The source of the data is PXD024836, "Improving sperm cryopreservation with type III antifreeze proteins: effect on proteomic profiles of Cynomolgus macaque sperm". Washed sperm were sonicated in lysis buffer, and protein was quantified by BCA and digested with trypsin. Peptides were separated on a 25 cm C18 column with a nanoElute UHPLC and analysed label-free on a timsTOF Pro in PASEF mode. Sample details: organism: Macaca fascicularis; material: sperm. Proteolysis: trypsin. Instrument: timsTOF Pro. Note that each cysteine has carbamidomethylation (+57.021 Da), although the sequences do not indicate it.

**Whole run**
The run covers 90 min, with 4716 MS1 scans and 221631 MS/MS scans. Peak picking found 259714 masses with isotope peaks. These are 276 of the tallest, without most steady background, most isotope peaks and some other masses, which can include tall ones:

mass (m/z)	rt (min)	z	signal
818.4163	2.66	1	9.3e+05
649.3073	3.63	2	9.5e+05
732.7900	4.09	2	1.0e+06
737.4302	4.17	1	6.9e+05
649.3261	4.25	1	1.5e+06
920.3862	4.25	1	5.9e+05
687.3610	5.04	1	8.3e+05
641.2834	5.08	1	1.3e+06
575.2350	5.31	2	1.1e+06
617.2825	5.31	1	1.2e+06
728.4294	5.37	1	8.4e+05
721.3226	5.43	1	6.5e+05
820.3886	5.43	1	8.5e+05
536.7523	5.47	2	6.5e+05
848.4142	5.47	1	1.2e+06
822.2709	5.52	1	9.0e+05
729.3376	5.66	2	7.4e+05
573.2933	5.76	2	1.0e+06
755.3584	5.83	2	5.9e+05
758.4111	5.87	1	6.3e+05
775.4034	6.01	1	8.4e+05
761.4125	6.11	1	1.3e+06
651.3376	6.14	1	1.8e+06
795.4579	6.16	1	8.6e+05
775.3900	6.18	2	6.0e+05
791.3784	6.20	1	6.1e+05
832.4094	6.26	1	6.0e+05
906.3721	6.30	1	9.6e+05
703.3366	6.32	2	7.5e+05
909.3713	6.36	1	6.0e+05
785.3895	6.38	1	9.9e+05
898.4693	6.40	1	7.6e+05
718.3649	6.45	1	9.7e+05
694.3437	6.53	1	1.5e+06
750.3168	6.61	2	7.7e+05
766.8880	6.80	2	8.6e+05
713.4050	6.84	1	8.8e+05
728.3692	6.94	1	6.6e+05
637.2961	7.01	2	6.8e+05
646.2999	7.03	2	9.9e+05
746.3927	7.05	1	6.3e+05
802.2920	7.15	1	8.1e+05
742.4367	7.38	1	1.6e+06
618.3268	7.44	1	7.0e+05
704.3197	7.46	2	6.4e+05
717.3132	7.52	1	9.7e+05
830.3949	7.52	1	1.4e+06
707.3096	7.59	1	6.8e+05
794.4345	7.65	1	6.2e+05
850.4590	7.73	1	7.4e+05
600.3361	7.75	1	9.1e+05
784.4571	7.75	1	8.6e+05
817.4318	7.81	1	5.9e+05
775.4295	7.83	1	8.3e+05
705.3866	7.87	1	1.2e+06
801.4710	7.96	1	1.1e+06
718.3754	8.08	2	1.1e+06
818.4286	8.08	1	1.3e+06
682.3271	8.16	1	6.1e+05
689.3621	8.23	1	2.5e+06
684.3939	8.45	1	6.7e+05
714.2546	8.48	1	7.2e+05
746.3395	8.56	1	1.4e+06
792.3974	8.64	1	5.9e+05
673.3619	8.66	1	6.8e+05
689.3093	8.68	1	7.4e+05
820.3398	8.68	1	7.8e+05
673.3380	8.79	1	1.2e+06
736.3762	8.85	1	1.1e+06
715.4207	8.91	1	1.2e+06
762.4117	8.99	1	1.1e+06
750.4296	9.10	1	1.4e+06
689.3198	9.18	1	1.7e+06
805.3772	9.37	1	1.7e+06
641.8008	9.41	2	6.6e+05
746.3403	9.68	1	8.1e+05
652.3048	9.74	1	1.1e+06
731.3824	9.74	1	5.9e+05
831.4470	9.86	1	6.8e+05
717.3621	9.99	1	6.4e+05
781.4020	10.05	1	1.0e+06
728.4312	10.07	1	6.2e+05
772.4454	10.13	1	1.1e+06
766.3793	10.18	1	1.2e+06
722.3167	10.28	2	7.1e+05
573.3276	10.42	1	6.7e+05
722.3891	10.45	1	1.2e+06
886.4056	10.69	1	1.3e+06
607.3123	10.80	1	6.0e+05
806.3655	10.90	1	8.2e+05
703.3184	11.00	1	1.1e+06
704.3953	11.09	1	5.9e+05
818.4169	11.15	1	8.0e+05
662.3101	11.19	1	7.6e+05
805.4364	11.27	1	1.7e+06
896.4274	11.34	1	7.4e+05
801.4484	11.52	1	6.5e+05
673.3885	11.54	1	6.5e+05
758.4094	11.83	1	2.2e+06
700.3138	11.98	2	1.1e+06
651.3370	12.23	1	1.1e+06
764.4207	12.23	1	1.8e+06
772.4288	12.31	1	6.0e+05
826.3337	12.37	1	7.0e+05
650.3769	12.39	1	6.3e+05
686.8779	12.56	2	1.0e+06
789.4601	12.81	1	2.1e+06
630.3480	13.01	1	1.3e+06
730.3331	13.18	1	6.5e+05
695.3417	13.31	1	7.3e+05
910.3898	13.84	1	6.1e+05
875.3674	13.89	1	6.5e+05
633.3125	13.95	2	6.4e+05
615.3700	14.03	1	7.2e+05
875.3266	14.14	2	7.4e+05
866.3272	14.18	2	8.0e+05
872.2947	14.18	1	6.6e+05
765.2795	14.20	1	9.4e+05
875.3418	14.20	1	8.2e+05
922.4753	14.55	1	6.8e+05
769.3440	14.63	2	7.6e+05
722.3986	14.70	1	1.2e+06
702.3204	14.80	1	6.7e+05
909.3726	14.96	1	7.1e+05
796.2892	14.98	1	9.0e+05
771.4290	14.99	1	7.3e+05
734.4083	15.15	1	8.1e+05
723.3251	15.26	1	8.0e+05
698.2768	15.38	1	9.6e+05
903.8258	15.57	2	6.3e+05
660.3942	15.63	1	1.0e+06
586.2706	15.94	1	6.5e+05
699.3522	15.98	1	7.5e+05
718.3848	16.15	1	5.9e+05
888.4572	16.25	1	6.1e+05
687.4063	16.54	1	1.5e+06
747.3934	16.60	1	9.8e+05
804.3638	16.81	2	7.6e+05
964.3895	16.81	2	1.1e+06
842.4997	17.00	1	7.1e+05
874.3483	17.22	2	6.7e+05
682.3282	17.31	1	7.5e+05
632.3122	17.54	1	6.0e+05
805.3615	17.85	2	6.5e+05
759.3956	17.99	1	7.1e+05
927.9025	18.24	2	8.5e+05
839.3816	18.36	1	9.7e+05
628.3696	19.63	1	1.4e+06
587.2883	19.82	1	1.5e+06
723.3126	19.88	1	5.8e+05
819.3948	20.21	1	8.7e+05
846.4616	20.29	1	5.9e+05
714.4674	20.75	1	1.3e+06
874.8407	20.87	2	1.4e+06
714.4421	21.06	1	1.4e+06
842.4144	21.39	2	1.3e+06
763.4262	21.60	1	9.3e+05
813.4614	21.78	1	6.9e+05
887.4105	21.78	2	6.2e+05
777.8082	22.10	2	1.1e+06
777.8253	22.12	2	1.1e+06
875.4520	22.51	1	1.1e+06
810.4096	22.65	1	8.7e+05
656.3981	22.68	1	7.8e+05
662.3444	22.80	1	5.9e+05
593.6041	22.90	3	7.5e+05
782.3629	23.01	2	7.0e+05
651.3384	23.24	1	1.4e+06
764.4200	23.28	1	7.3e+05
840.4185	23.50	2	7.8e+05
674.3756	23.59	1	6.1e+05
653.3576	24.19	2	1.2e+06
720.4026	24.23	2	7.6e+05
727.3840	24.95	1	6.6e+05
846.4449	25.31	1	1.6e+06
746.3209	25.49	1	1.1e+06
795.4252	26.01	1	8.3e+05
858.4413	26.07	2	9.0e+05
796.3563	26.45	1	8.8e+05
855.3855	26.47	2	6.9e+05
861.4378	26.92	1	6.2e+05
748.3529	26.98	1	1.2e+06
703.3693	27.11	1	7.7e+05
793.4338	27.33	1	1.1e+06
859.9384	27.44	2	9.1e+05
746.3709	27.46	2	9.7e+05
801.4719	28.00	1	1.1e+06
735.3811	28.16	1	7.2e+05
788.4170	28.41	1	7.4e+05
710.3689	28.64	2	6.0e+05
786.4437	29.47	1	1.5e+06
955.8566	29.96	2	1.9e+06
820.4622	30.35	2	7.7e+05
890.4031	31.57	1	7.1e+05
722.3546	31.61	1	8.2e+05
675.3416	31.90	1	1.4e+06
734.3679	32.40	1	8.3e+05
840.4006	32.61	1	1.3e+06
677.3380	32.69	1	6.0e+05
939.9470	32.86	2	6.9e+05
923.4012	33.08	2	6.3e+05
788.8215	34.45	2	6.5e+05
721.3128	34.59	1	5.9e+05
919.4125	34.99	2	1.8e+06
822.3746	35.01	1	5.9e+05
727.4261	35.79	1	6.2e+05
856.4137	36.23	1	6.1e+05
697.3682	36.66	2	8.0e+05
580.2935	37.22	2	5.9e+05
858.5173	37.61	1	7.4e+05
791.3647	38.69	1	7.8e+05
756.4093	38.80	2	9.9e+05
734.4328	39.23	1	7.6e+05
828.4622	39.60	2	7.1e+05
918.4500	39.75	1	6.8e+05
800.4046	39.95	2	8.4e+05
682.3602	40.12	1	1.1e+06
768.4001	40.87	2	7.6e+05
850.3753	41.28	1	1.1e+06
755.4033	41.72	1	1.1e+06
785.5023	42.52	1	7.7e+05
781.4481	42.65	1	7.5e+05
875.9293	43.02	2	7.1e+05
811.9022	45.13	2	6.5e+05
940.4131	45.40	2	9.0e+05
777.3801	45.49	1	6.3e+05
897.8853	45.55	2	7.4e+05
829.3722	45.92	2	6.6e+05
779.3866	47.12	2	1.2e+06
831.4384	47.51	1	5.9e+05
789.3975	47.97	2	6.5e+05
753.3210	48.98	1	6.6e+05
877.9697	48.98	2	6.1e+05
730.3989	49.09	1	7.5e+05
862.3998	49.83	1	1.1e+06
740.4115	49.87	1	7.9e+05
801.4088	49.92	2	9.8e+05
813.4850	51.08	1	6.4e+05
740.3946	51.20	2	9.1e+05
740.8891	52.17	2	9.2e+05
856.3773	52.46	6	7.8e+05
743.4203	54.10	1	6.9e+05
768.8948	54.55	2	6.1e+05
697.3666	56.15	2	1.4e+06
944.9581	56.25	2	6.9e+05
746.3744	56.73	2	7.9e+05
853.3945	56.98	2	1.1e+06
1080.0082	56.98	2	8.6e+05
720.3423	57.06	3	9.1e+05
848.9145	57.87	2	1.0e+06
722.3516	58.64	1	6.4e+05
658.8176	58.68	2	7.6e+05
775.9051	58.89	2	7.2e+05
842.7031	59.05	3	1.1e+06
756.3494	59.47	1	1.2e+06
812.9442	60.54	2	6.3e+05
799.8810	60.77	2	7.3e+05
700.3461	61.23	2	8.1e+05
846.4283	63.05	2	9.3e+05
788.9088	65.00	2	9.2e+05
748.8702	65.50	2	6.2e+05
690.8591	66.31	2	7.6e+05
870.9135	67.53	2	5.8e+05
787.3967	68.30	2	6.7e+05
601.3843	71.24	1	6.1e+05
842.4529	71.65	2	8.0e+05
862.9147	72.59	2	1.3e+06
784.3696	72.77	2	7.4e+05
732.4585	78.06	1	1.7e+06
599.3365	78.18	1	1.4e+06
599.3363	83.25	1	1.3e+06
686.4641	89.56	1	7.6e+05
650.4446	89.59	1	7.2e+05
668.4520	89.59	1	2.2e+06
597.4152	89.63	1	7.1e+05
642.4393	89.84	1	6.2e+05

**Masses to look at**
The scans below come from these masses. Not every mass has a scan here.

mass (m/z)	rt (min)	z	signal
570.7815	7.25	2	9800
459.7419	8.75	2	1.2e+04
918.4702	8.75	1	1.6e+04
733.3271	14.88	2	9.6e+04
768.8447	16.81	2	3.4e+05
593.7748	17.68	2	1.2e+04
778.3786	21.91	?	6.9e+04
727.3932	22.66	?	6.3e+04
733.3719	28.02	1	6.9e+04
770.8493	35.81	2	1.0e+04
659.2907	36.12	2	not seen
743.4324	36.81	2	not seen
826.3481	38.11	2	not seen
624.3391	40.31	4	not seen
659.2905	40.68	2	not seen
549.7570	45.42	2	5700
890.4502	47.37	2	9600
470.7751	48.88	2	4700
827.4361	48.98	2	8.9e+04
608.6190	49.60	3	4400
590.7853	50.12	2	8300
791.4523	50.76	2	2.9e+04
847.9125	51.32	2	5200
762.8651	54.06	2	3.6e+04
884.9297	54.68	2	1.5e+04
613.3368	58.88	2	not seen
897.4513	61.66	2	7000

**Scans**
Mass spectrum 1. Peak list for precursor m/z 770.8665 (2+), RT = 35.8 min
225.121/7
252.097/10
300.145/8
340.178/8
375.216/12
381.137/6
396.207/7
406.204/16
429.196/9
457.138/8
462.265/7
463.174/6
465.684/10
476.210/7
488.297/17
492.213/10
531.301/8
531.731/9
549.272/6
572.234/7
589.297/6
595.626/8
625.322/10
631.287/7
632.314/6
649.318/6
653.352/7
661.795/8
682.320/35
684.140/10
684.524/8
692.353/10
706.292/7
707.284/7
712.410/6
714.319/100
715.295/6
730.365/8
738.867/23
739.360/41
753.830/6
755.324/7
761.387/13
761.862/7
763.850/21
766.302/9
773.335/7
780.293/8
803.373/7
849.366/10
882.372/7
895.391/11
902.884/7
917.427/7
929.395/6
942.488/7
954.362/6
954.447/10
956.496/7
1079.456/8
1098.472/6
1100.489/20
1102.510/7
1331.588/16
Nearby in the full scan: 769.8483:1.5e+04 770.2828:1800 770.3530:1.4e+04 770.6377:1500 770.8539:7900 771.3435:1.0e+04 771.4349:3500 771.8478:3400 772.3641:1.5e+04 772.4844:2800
Assignment: IPETFNM(ox)TEIMAK (likely, 80%) / IPETFNMTEIM(ox)AK (unlikely, 10%)
The fragments leave the site open.
Peak identities (best match):
692.353 → y6
714.319 → y12^2
761.862 → p-H2O^2
849.366 → b7
1079.456 → b9

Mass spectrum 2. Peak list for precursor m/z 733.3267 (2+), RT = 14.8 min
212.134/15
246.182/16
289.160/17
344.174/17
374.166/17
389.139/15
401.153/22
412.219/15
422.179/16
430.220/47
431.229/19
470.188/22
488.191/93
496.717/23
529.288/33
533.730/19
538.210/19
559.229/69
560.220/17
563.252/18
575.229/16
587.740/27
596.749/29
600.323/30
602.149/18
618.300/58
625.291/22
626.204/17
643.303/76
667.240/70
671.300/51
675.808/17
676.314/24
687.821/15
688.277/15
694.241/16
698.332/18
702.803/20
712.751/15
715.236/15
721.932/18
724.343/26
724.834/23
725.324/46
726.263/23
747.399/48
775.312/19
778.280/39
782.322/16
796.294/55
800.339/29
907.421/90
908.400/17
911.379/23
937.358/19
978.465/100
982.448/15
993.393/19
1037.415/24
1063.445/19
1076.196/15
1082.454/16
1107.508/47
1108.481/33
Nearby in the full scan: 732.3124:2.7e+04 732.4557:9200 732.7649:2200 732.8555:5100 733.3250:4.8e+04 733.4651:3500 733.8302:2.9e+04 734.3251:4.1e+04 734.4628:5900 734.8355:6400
Assignment: DDKEACFAVEGPK (confident, 99%)
Peak identities:
412.219 → y4-H2O
430.220 → y4
470.188 → b4-H2O
488.191 → b4
529.288 → y5
559.229 → b5
600.323 → y6
618.300 → y11^2
675.808 → y12^2
676.314 → y12^2+i
747.399 → y7
907.421 → y8
937.358 → b8
978.465 → y9
1107.508 → y10

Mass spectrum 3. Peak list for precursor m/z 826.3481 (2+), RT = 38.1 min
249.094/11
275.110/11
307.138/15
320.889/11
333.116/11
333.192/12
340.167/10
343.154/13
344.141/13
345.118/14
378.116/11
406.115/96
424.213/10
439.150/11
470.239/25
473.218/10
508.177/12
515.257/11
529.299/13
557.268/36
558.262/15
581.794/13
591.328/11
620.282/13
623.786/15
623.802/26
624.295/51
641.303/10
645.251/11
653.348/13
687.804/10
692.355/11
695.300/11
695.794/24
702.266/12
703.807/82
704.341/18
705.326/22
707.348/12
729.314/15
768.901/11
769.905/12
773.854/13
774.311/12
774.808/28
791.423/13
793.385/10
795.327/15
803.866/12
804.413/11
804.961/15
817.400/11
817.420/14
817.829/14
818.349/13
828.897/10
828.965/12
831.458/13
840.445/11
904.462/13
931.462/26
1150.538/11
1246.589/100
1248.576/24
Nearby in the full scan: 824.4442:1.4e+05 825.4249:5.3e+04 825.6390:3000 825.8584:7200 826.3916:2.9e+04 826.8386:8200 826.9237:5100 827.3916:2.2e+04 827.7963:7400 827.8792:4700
Assignment: NMCPSMNLFSHGTR (confident, 99%)
Peak identities:
333.116 → internal SMN
333.192 → y3
345.118 → internal CPS
378.116 → a3
406.115 → b3
470.239 → y4
557.268 → y5
623.802 → y11^2
695.300 → y12-NH3^2
703.807 → y12^2
704.341 → y6
817.420 → y7
817.829 → p-NH3^2
931.462 → y8
1246.589 → y11

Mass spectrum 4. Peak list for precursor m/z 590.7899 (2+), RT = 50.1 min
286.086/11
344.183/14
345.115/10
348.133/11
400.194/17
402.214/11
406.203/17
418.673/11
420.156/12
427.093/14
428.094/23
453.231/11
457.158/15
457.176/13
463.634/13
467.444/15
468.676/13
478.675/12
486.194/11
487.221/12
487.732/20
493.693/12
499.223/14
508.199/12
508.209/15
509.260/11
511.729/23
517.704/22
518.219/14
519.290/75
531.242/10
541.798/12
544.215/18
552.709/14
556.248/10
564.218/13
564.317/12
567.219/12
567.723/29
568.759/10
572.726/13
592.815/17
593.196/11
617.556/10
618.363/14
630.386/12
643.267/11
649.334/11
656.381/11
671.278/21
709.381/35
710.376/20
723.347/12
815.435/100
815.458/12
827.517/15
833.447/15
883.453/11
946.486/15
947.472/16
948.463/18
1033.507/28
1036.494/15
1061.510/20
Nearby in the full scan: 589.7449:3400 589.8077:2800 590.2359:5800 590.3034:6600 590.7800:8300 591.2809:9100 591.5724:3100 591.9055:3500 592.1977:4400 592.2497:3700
Assignment: FSMGS(-h2o)AVAGMLK (unlikely, 35%)
Peak identities:
348.133 → b3-H2O
519.290 → y5
618.363 → y6
815.435 → y9
946.486 → y10
1033.507 → y11

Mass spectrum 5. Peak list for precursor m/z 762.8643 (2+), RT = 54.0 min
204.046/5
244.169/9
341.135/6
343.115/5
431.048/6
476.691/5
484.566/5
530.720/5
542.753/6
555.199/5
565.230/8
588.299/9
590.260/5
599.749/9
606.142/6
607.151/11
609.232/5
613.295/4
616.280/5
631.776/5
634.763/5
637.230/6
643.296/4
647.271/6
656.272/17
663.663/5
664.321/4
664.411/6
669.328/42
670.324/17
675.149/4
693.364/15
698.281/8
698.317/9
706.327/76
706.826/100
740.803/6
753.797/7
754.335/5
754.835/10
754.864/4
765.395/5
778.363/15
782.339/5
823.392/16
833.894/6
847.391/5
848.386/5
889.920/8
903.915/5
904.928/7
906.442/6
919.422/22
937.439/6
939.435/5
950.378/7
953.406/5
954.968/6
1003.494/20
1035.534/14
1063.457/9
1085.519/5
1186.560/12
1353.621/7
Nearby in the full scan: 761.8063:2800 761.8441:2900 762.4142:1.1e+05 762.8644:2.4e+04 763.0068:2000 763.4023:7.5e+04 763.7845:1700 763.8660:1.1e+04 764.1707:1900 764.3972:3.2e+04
Assignment: IPETFNMTEIMAK (probable, 90%)
Peak identities:
542.753 → y9^2
588.299 → b5
706.327 → y12^2
706.826 → y12^2+i
823.392 → y7
919.422 → y8-H2O
937.439 → y8
1063.457 → b9

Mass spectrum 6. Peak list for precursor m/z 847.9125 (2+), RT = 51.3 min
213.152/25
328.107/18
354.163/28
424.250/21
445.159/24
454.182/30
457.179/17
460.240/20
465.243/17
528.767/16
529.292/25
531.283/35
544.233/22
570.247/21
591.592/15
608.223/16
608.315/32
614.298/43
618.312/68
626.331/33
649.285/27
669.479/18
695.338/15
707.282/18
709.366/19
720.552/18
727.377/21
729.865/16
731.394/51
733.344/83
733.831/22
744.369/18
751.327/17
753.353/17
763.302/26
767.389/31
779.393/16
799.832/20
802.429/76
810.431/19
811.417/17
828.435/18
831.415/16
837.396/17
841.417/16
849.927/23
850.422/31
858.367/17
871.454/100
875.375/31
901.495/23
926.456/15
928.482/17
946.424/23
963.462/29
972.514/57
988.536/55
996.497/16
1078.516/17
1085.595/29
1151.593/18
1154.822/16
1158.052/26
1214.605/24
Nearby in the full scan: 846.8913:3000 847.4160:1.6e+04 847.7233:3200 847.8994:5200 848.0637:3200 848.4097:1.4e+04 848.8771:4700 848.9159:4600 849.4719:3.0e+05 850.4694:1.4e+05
Assignment: VGNSDAYSVALSALGDR (probable, 90%)
Peak identities:
460.240 → y4
531.283 → y5
544.233 → b6
618.312 → y6
707.282 → b7
731.394 → y7
802.429 → y8
875.375 → b9-H2O
901.495 → y9
946.424 → b10-H2O
988.536 → y10
1151.593 → y11

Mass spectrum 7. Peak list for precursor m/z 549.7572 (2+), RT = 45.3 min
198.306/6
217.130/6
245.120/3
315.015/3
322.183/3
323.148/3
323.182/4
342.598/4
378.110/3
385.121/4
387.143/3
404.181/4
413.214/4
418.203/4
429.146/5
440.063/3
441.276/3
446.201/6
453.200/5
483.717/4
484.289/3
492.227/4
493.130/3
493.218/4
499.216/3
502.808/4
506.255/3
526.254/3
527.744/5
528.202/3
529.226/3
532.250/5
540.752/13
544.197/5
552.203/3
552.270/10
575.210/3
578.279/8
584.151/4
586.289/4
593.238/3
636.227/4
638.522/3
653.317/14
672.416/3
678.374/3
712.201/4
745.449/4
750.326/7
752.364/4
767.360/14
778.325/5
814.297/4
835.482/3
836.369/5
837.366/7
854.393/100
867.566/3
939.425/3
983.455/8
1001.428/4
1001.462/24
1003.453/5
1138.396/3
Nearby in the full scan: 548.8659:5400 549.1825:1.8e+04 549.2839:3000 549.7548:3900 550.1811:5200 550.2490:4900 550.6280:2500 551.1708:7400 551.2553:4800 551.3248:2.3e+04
Assignment: PFSNTTEFR (confident, 99%)
Peak identities:
217.130 → a2
322.183 → y2
418.203 → a4
446.201 → b4
492.227 → y8-H2O^2
529.226 → b5-H2O
540.752 → p-H2O^2
552.270 → y4
653.317 → y5
750.326 → y6-NH3
767.360 → y6
836.369 → y7-H2O
837.366 → y7-NH3
854.393 → y7
983.455 → y8-H2O
1001.462 → y8

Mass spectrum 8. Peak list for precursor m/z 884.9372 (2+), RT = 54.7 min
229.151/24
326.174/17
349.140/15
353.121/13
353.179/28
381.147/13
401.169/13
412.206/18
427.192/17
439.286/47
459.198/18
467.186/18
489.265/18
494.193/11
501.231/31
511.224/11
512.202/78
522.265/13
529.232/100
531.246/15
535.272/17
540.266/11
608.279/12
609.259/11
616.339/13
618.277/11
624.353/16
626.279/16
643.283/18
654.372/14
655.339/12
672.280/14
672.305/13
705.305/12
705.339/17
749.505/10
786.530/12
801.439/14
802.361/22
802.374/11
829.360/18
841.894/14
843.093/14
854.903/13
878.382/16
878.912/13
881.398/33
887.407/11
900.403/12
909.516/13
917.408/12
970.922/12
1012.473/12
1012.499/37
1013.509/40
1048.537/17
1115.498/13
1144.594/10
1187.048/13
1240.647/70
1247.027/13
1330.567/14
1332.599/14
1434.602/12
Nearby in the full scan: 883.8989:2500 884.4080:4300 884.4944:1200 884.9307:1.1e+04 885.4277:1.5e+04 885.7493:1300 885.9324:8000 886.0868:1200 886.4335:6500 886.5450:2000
Assignment: NTNAGAPPGTAYQSPLPL (probable, 90%)
Peak identities:
229.151 → y2
353.179 → internal PPGT
401.169 → b4
439.286 → y4
501.231 → a6
511.224 → b6-H2O
512.202 → b6-NH3
529.232 → b6
609.259 → b7-NH3
618.277 → internal PGTAYQ
626.279 → b7
654.372 → y6
881.398 → b10
1115.498 → b12
1240.647 → y12

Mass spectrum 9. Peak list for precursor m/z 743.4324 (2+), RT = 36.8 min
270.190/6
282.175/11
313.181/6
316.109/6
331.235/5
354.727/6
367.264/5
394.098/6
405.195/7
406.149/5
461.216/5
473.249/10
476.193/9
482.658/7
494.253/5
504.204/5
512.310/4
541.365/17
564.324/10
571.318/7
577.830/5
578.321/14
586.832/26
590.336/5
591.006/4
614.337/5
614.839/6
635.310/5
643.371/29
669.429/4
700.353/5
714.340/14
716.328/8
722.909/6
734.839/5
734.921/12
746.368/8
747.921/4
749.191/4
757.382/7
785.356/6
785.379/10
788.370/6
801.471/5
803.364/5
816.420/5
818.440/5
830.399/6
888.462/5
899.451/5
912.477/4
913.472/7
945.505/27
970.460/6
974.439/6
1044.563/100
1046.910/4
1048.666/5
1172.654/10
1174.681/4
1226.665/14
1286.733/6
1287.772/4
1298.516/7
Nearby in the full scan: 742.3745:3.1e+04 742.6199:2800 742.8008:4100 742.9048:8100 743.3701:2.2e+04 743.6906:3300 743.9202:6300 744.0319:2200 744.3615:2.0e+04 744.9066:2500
Assignment: SILKPDYQPLAIK (confident, 99%)
Peak identities:
331.235 → y3
473.249 → b8^2
504.204 → internal PDYQ
541.365 → y5
577.830 → y10-H2O^2
578.321 → b10^2
586.832 → y10^2
643.371 → y11^2
669.429 → y6
714.340 → internal PDYQPL
734.921 → p-NH3^2
945.505 → b8
1044.563 → y9
1172.654 → y10
1226.665 → b11

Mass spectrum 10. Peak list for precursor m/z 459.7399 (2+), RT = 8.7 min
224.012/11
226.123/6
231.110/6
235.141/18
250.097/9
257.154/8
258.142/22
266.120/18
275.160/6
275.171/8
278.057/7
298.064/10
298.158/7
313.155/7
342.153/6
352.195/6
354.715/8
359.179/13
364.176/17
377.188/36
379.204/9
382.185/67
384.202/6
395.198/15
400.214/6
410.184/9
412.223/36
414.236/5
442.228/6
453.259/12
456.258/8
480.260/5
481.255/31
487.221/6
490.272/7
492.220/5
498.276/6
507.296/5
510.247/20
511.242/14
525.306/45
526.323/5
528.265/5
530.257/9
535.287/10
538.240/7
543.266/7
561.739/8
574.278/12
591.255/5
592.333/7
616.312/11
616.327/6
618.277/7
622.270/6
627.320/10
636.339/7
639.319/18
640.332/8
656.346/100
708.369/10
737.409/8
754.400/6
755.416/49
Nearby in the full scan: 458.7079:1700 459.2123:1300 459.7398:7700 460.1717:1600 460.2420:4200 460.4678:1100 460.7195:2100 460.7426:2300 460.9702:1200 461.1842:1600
Assignment: YVMLHQK (confident, 99%)
Peak identities:
235.141 → a2
258.142 → y2-NH3
275.171 → y2
379.204 → internal LHQ
382.185 → internal MLH
395.198 → y3-NH3
412.223 → y3
481.255 → internal VMLH
507.296 → y4-H2O
525.306 → y4
639.319 → y5-NH3
656.346 → y5
755.416 → y6

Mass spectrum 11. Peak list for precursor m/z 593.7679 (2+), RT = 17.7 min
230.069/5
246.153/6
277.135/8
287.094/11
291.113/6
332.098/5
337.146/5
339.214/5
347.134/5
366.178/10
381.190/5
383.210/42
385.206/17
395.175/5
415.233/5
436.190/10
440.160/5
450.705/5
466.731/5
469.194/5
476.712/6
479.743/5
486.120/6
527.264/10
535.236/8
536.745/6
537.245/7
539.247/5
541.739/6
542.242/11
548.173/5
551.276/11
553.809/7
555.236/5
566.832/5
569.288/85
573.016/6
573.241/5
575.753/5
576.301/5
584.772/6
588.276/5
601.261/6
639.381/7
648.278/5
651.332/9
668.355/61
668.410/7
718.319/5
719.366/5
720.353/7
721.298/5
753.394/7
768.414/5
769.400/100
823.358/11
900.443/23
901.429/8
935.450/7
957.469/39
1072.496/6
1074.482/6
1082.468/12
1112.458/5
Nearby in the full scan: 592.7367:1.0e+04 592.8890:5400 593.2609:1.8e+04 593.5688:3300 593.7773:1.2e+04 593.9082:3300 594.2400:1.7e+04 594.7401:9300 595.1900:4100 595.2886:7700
Assignment: NDGMTVWHAR (confident, 99%)
Peak identities:
246.153 → y2
287.094 → b3
366.178 → y3-NH3
383.210 → y3
385.206 → y6^2
395.175 → internal WHA
536.745 → y9^2
537.245 → y9^2+i
551.276 → y4-H2O
569.288 → y4
584.772 → p-H2O^2
651.332 → y5-NH3
668.355 → y5
769.400 → y6
900.443 → y7
957.469 → y8
1072.496 → y9

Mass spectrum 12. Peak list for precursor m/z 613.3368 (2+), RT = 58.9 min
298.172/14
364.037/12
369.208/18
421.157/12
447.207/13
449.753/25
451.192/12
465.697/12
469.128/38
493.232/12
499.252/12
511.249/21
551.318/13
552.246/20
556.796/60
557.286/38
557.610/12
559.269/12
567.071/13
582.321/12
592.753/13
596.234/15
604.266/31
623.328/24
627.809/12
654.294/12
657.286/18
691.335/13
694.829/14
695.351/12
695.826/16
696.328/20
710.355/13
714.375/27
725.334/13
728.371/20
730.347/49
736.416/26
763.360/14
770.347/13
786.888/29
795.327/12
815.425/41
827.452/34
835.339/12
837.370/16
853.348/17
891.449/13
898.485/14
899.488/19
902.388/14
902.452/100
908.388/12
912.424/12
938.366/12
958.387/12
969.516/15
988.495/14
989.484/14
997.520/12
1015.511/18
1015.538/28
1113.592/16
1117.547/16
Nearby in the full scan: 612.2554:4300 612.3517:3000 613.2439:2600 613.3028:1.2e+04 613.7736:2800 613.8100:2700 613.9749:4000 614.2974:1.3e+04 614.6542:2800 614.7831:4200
Assignment: LPLSTYFSAVK (probable, 90%) / LPISTYFSAVK (unlikely, 10%)
These differ only by I and L, which have the same mass.
Peak identities (best match):
298.172 → internal PLS
551.318 → y5
556.796 → y10^2
714.375 → y6
815.425 → y7
891.449 → b8-H2O
902.452 → y8
997.520 → y9-H2O
1015.538 → y9

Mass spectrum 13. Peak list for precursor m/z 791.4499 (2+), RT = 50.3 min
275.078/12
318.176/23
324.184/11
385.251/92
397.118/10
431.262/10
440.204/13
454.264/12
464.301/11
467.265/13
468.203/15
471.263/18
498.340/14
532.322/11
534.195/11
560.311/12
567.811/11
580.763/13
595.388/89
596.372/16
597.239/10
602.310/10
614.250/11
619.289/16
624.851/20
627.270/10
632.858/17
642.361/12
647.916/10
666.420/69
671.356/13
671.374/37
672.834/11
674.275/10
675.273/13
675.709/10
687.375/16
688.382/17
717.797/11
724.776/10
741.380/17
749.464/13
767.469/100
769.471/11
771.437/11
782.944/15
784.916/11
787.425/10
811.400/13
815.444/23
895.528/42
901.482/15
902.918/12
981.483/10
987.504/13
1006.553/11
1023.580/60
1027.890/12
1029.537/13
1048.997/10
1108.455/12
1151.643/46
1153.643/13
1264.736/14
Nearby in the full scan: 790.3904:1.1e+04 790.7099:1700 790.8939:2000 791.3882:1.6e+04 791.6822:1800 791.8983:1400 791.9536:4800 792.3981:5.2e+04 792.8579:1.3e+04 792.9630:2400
Assignment: VFALQQQTAPLPLR (confident, 99%)
Peak identities:
318.176 → b3
385.251 → y3
431.262 → b4
498.340 → y4
567.811 → y10-NH3^2
595.388 → y5
632.858 → y11^2
666.420 → y6
687.375 → b6
749.464 → y7-H2O
767.469 → y7
782.944 → p-NH3^2
815.444 → b7
895.528 → y8
987.504 → b9
1006.553 → y9-NH3
1023.580 → y9
1151.643 → y10
1264.736 → y11

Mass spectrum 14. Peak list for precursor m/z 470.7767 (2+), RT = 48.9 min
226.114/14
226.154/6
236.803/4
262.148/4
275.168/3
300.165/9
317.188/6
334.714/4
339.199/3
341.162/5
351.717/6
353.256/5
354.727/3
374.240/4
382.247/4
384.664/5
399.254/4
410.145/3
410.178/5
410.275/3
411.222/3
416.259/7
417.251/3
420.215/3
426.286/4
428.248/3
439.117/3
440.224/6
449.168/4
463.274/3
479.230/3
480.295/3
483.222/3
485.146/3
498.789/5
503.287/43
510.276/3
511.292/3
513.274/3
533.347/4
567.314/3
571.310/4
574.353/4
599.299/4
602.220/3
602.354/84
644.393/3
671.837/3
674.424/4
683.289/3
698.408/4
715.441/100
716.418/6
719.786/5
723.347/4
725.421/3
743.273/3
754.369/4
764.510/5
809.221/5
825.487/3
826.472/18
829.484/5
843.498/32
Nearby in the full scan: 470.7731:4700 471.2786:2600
Assignment: PQIVSVAAR (confident, 99%)
Peak identities:
226.114 → b2
300.165 → y3-NH3
317.188 → y3
339.199 → b3
399.254 → internal IVSV
416.259 → y4
428.248 → internal QIVS
503.287 → y5
602.354 → y6
698.408 → y7-NH3
715.441 → y7
825.487 → y8-H2O
826.472 → y8-NH3
843.498 → y8

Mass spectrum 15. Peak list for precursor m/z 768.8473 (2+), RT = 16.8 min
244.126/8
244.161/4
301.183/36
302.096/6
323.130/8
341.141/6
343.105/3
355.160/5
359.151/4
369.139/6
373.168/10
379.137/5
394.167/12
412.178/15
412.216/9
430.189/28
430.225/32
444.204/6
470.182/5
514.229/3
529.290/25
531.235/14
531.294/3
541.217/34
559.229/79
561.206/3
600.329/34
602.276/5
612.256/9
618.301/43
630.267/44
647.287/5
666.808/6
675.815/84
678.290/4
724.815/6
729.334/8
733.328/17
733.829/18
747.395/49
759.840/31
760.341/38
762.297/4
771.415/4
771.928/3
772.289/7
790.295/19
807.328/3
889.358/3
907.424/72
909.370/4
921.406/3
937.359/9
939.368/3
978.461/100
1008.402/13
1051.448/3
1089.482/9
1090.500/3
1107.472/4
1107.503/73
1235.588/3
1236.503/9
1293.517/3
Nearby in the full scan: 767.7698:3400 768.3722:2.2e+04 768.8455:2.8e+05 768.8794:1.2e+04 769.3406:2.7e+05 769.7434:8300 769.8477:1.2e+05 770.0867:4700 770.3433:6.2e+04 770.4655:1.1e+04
Assignment: GEDGFPGFKGDEGPK (confident, 99%)
Peak identities:
244.161 → y2
301.183 → y3
302.096 → b3
412.216 → y4-H2O
430.189 → internal KGDE
430.225 → y4
602.276 → y6
618.301 → y12^2
666.808 → y13-H2O^2
675.815 → y13^2
759.840 → p-H2O^2
760.341 → p-NH3^2
807.328 → b8
1107.472 → b11
1235.588 → y12
1236.503 → b12
1293.517 → b13

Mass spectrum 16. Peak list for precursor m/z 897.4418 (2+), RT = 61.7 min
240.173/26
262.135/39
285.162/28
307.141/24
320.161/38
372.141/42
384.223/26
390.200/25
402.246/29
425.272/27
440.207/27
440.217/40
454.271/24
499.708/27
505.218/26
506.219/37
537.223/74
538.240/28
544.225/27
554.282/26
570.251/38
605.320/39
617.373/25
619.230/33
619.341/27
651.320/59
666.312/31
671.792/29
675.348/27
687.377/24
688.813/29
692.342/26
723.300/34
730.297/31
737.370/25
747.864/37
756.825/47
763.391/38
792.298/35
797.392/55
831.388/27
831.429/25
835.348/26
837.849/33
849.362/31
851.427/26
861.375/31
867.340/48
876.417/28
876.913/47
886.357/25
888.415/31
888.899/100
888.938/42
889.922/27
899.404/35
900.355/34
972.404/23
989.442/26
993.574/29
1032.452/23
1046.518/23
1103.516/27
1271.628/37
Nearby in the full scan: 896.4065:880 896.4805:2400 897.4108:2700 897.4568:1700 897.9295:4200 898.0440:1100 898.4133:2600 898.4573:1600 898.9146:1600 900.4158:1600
Assignment: LSTVGSFLQDLQNEDK (likely, 65%)
Peak identities:
262.135 → y2
505.218 → y4
688.813 → y12-NH3^2
797.392 → y14^2
888.938 → p-NH3^2
989.442 → y8

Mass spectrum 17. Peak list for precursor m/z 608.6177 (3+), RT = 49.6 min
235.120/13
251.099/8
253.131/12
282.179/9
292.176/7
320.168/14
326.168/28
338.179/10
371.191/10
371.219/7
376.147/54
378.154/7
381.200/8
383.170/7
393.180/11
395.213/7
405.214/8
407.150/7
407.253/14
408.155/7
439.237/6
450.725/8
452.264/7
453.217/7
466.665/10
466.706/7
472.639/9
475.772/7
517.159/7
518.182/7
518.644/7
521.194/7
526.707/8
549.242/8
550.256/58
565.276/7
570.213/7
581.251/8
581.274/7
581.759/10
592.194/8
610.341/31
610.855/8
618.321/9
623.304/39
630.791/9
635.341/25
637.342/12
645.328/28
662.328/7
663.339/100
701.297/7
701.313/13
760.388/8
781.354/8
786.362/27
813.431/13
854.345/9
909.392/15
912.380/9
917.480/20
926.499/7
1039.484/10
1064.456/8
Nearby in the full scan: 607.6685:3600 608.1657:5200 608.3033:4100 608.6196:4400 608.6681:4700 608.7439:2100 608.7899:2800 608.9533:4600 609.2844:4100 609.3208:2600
Assignment: HSLPDLPYDYGALEPH (probable, 90%)
Peak identities:
253.131 → y2
320.168 → b3-H2O
326.168 → internal LPD
338.179 → b3
371.191 → internal GALE
376.147 → internal PYD
407.150 → internal DYGA
453.217 → b8-H2O^2
550.256 → b5
581.251 → y10^2
623.304 → y6
635.341 → a6
645.328 → b6-H2O
663.339 → b6
760.388 → b7
786.362 → b14^2
1064.456 → y9

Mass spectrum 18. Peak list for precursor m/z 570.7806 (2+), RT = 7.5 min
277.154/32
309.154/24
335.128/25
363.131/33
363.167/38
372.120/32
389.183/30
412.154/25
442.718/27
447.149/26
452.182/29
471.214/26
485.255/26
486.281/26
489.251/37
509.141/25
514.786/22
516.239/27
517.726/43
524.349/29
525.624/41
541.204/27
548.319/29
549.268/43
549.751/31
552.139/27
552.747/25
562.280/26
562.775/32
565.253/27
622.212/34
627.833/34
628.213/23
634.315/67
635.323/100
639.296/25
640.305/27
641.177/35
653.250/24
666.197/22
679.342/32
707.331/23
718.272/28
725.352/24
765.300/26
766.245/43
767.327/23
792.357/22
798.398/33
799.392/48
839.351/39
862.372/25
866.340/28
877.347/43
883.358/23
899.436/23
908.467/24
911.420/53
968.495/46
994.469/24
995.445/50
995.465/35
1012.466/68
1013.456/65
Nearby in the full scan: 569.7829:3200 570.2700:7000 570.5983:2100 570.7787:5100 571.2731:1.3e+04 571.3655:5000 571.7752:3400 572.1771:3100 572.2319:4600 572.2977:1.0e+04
Assignment: KTNYMENLK (confident, 98%)
Peak identities:
634.315 → y5
767.327 → b6
911.420 → y7
995.445 → y8-NH3
1012.466 → y8

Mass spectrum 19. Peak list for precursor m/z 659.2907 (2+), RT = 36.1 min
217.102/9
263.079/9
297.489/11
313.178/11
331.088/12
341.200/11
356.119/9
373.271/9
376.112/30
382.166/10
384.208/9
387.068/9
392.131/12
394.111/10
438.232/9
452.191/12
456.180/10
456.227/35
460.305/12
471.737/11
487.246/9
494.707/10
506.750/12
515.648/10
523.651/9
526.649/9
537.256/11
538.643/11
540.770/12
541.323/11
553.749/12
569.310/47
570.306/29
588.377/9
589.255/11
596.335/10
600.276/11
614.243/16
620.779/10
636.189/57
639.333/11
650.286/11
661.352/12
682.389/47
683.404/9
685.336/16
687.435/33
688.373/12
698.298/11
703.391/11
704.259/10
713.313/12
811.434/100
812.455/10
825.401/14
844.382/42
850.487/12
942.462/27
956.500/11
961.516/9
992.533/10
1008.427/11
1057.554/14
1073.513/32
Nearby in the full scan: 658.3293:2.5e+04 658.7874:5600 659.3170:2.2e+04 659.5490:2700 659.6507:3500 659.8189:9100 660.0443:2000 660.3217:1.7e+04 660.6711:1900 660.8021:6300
Assignment: DEMMELLGSHR (confident, 99%)
Peak identities:
376.112 → b3
456.227 → y4
471.737 → y8^2
537.256 → y9^2
569.310 → y5
636.189 → b5
650.286 → p-H2O^2
682.389 → y6
811.434 → y7
942.462 → y8
1073.513 → y9

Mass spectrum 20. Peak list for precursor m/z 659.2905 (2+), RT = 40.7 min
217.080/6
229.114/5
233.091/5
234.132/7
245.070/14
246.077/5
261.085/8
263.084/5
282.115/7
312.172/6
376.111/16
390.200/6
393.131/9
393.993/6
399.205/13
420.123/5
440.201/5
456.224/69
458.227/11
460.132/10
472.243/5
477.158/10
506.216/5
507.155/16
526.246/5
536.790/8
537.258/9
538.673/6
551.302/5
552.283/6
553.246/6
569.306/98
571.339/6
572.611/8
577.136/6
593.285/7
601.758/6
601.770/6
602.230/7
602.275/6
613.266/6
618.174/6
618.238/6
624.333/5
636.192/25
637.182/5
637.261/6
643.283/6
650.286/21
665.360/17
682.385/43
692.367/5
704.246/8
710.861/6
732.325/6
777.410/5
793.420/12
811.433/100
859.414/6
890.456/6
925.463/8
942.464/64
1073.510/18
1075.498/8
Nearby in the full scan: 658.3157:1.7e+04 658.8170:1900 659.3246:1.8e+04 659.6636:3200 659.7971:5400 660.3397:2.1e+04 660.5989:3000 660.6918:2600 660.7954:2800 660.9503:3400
The same precursor as scan 19, but 5 min later. Shared peaks include scan 19's b5, y4, y5, y6, y7, y8, y9 and y9^2.
Assignment: DEMMELLGSHR (confident, 99%)
Peak identities:
217.080 → a2
233.091 → internal EM-CO
245.070 → b2
261.085 → internal EM
263.084 → internal MM
282.115 → internal GSH
312.172 → y2
376.111 → b3
399.205 → y3
456.224 → y4
507.155 → b4
537.258 → y9^2
551.302 → y5-H2O
552.283 → y5-NH3
569.306 → y5
601.770 → y10^2
602.275 → y10^2+i
618.174 → b5-H2O
636.192 → b5
650.286 → p-H2O^2
665.360 → y6-NH3
682.385 → y6
793.420 → y7-H2O
811.433 → y7
942.464 → y8
1073.510 → y9

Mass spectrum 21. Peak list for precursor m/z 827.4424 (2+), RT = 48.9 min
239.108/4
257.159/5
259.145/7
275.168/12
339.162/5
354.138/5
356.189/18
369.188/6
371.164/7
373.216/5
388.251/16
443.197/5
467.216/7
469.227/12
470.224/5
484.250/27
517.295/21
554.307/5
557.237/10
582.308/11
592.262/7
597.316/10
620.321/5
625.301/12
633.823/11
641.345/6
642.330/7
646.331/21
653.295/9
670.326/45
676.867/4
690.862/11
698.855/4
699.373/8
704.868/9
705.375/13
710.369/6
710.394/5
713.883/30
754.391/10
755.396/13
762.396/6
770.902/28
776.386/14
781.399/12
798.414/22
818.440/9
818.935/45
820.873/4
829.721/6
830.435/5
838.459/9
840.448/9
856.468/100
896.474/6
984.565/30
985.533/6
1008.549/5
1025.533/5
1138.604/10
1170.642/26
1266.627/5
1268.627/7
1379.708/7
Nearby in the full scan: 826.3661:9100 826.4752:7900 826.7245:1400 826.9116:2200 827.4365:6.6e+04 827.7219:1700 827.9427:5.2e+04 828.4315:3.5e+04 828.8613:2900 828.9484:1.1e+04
Assignment: INQQWKPIEELQK (confident, 99%)
Peak identities:
257.159 → y2-H2O
275.168 → y2
339.162 → b3-NH3
356.189 → b3
371.164 → internal NQQ
388.251 → y3
443.197 → internal QQW
467.216 → b4-NH3
469.227 → internal PIEE
484.250 → b4
517.295 → y4
557.237 → internal NQQW
582.308 → internal PIEEL
625.301 → b10-NH3^2
633.823 → b10^2
641.345 → y10-NH3^2
642.330 → a5
646.331 → y5
653.295 → b5-NH3
670.326 → b5
704.868 → y11-H2O^2
705.375 → y11-NH3^2
710.369 → internal PIEELQ
713.883 → y11^2
754.391 → b12^2
762.396 → y12-NH3^2
770.902 → y12^2
781.399 → b6-NH3
798.414 → b6
818.440 → p-H2O^2
818.935 → p-NH3^2
838.459 → y7-H2O
856.468 → y7
984.565 → y8
1008.549 → b8
1170.642 → y9
1266.627 → b10
1379.708 → b11

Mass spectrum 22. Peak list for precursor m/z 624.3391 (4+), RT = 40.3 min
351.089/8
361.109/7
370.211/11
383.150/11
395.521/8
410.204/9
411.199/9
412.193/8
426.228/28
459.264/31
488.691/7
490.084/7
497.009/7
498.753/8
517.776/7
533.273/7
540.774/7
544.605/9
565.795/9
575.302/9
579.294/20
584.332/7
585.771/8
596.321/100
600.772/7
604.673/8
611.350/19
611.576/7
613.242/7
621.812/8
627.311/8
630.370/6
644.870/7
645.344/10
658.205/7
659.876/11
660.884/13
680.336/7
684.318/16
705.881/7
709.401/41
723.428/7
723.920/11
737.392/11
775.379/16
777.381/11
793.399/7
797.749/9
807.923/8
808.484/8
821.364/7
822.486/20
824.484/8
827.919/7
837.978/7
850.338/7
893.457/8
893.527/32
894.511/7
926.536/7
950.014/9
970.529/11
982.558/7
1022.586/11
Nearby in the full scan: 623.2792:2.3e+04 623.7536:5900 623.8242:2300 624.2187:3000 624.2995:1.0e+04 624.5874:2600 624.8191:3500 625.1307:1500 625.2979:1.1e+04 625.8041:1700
Assignment: QT(-h2o)TSNLGHLNKPSIQALIHGLNR (unlikely, 35%) / QTT(-h2o)SNLGHLNKPSIQALIHGLNR (unlikely, 30%) / QTTS(-h2o)NLGHLNKPSIQALIHGLNR (unlikely, 25%)
The fragments leave the site open.
Peak identities (best match):
383.150 → b4-NH3
411.199 → b8^2
426.228 → internal PSIQ
459.264 → y4
579.294 → y5-NH3
596.321 → y5
611.350 → y11^2
627.311 → b6
659.876 → y12^2
684.318 → b7
709.401 → y6
723.920 → y13^2
737.392 → b14^2
822.486 → y7
827.919 → b16-H2O^2
893.457 → b17^2
893.527 → y8
950.014 → b18^2
982.558 → y18-NH3^2

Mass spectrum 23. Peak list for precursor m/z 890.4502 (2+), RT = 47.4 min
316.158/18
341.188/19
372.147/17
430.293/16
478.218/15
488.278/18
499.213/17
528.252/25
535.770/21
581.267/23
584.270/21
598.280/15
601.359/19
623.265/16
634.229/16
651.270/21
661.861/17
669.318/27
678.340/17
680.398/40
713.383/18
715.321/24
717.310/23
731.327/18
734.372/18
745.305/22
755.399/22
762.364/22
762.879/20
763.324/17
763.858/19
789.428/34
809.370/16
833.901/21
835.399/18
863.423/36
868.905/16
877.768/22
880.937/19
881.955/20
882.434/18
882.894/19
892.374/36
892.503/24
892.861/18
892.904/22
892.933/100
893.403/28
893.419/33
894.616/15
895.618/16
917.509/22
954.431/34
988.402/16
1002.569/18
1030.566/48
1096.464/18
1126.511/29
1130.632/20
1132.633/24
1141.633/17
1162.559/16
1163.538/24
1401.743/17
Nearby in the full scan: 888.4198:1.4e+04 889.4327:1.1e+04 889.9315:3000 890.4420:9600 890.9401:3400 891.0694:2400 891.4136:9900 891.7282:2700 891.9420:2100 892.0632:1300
Assignment: GSQTNYVLQTEELVAK (possible, 50%)
Peak identities:
651.270 → b6
789.428 → y7
863.423 → b8
881.955 → p-NH3^2
917.509 → y8
1030.566 → y9

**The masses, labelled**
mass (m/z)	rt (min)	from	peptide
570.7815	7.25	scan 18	KTNYMENLK
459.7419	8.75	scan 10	YVMLHQK
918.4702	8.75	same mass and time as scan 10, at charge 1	YVMLHQK
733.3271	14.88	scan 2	DDKEACFAVEGPK
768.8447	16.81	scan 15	GEDGFPGFKGDEGPK
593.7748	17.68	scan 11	NDGMTVWHAR
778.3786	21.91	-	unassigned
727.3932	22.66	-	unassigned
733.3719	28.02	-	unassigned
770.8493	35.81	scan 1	IPETFNM(ox)TEIMAK (site uncertain)
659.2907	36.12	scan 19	DEMMELLGSHR
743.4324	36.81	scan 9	SILKPDYQPLAIK
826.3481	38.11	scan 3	NMCPSMNLFSHGTR
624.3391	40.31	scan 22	QT(-h2o)TSNLGHLNKPSIQALIHGLNR (site uncertain)
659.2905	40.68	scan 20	DEMMELLGSHR
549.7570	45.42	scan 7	PFSNTTEFR
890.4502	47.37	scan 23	GSQTNYVLQTEELVAK (uncertain)
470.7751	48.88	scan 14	PQIVSVAAR
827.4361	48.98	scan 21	INQQWKPIEELQK
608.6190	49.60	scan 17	HSLPDLPYDYGALEPH
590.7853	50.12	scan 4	FSMGS(-h2o)AVAGMLK (only a guess)
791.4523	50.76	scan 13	VFALQQQTAPLPLR
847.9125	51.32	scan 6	VGNSDAYSVALSALGDR
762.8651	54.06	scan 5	IPETFNMTEIMAK
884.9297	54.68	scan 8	NTNAGAPPGTAYQSPLPL
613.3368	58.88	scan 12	LPLSTYFSAVK
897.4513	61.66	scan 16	LSTVGSFLQDLQNEDK (uncertain)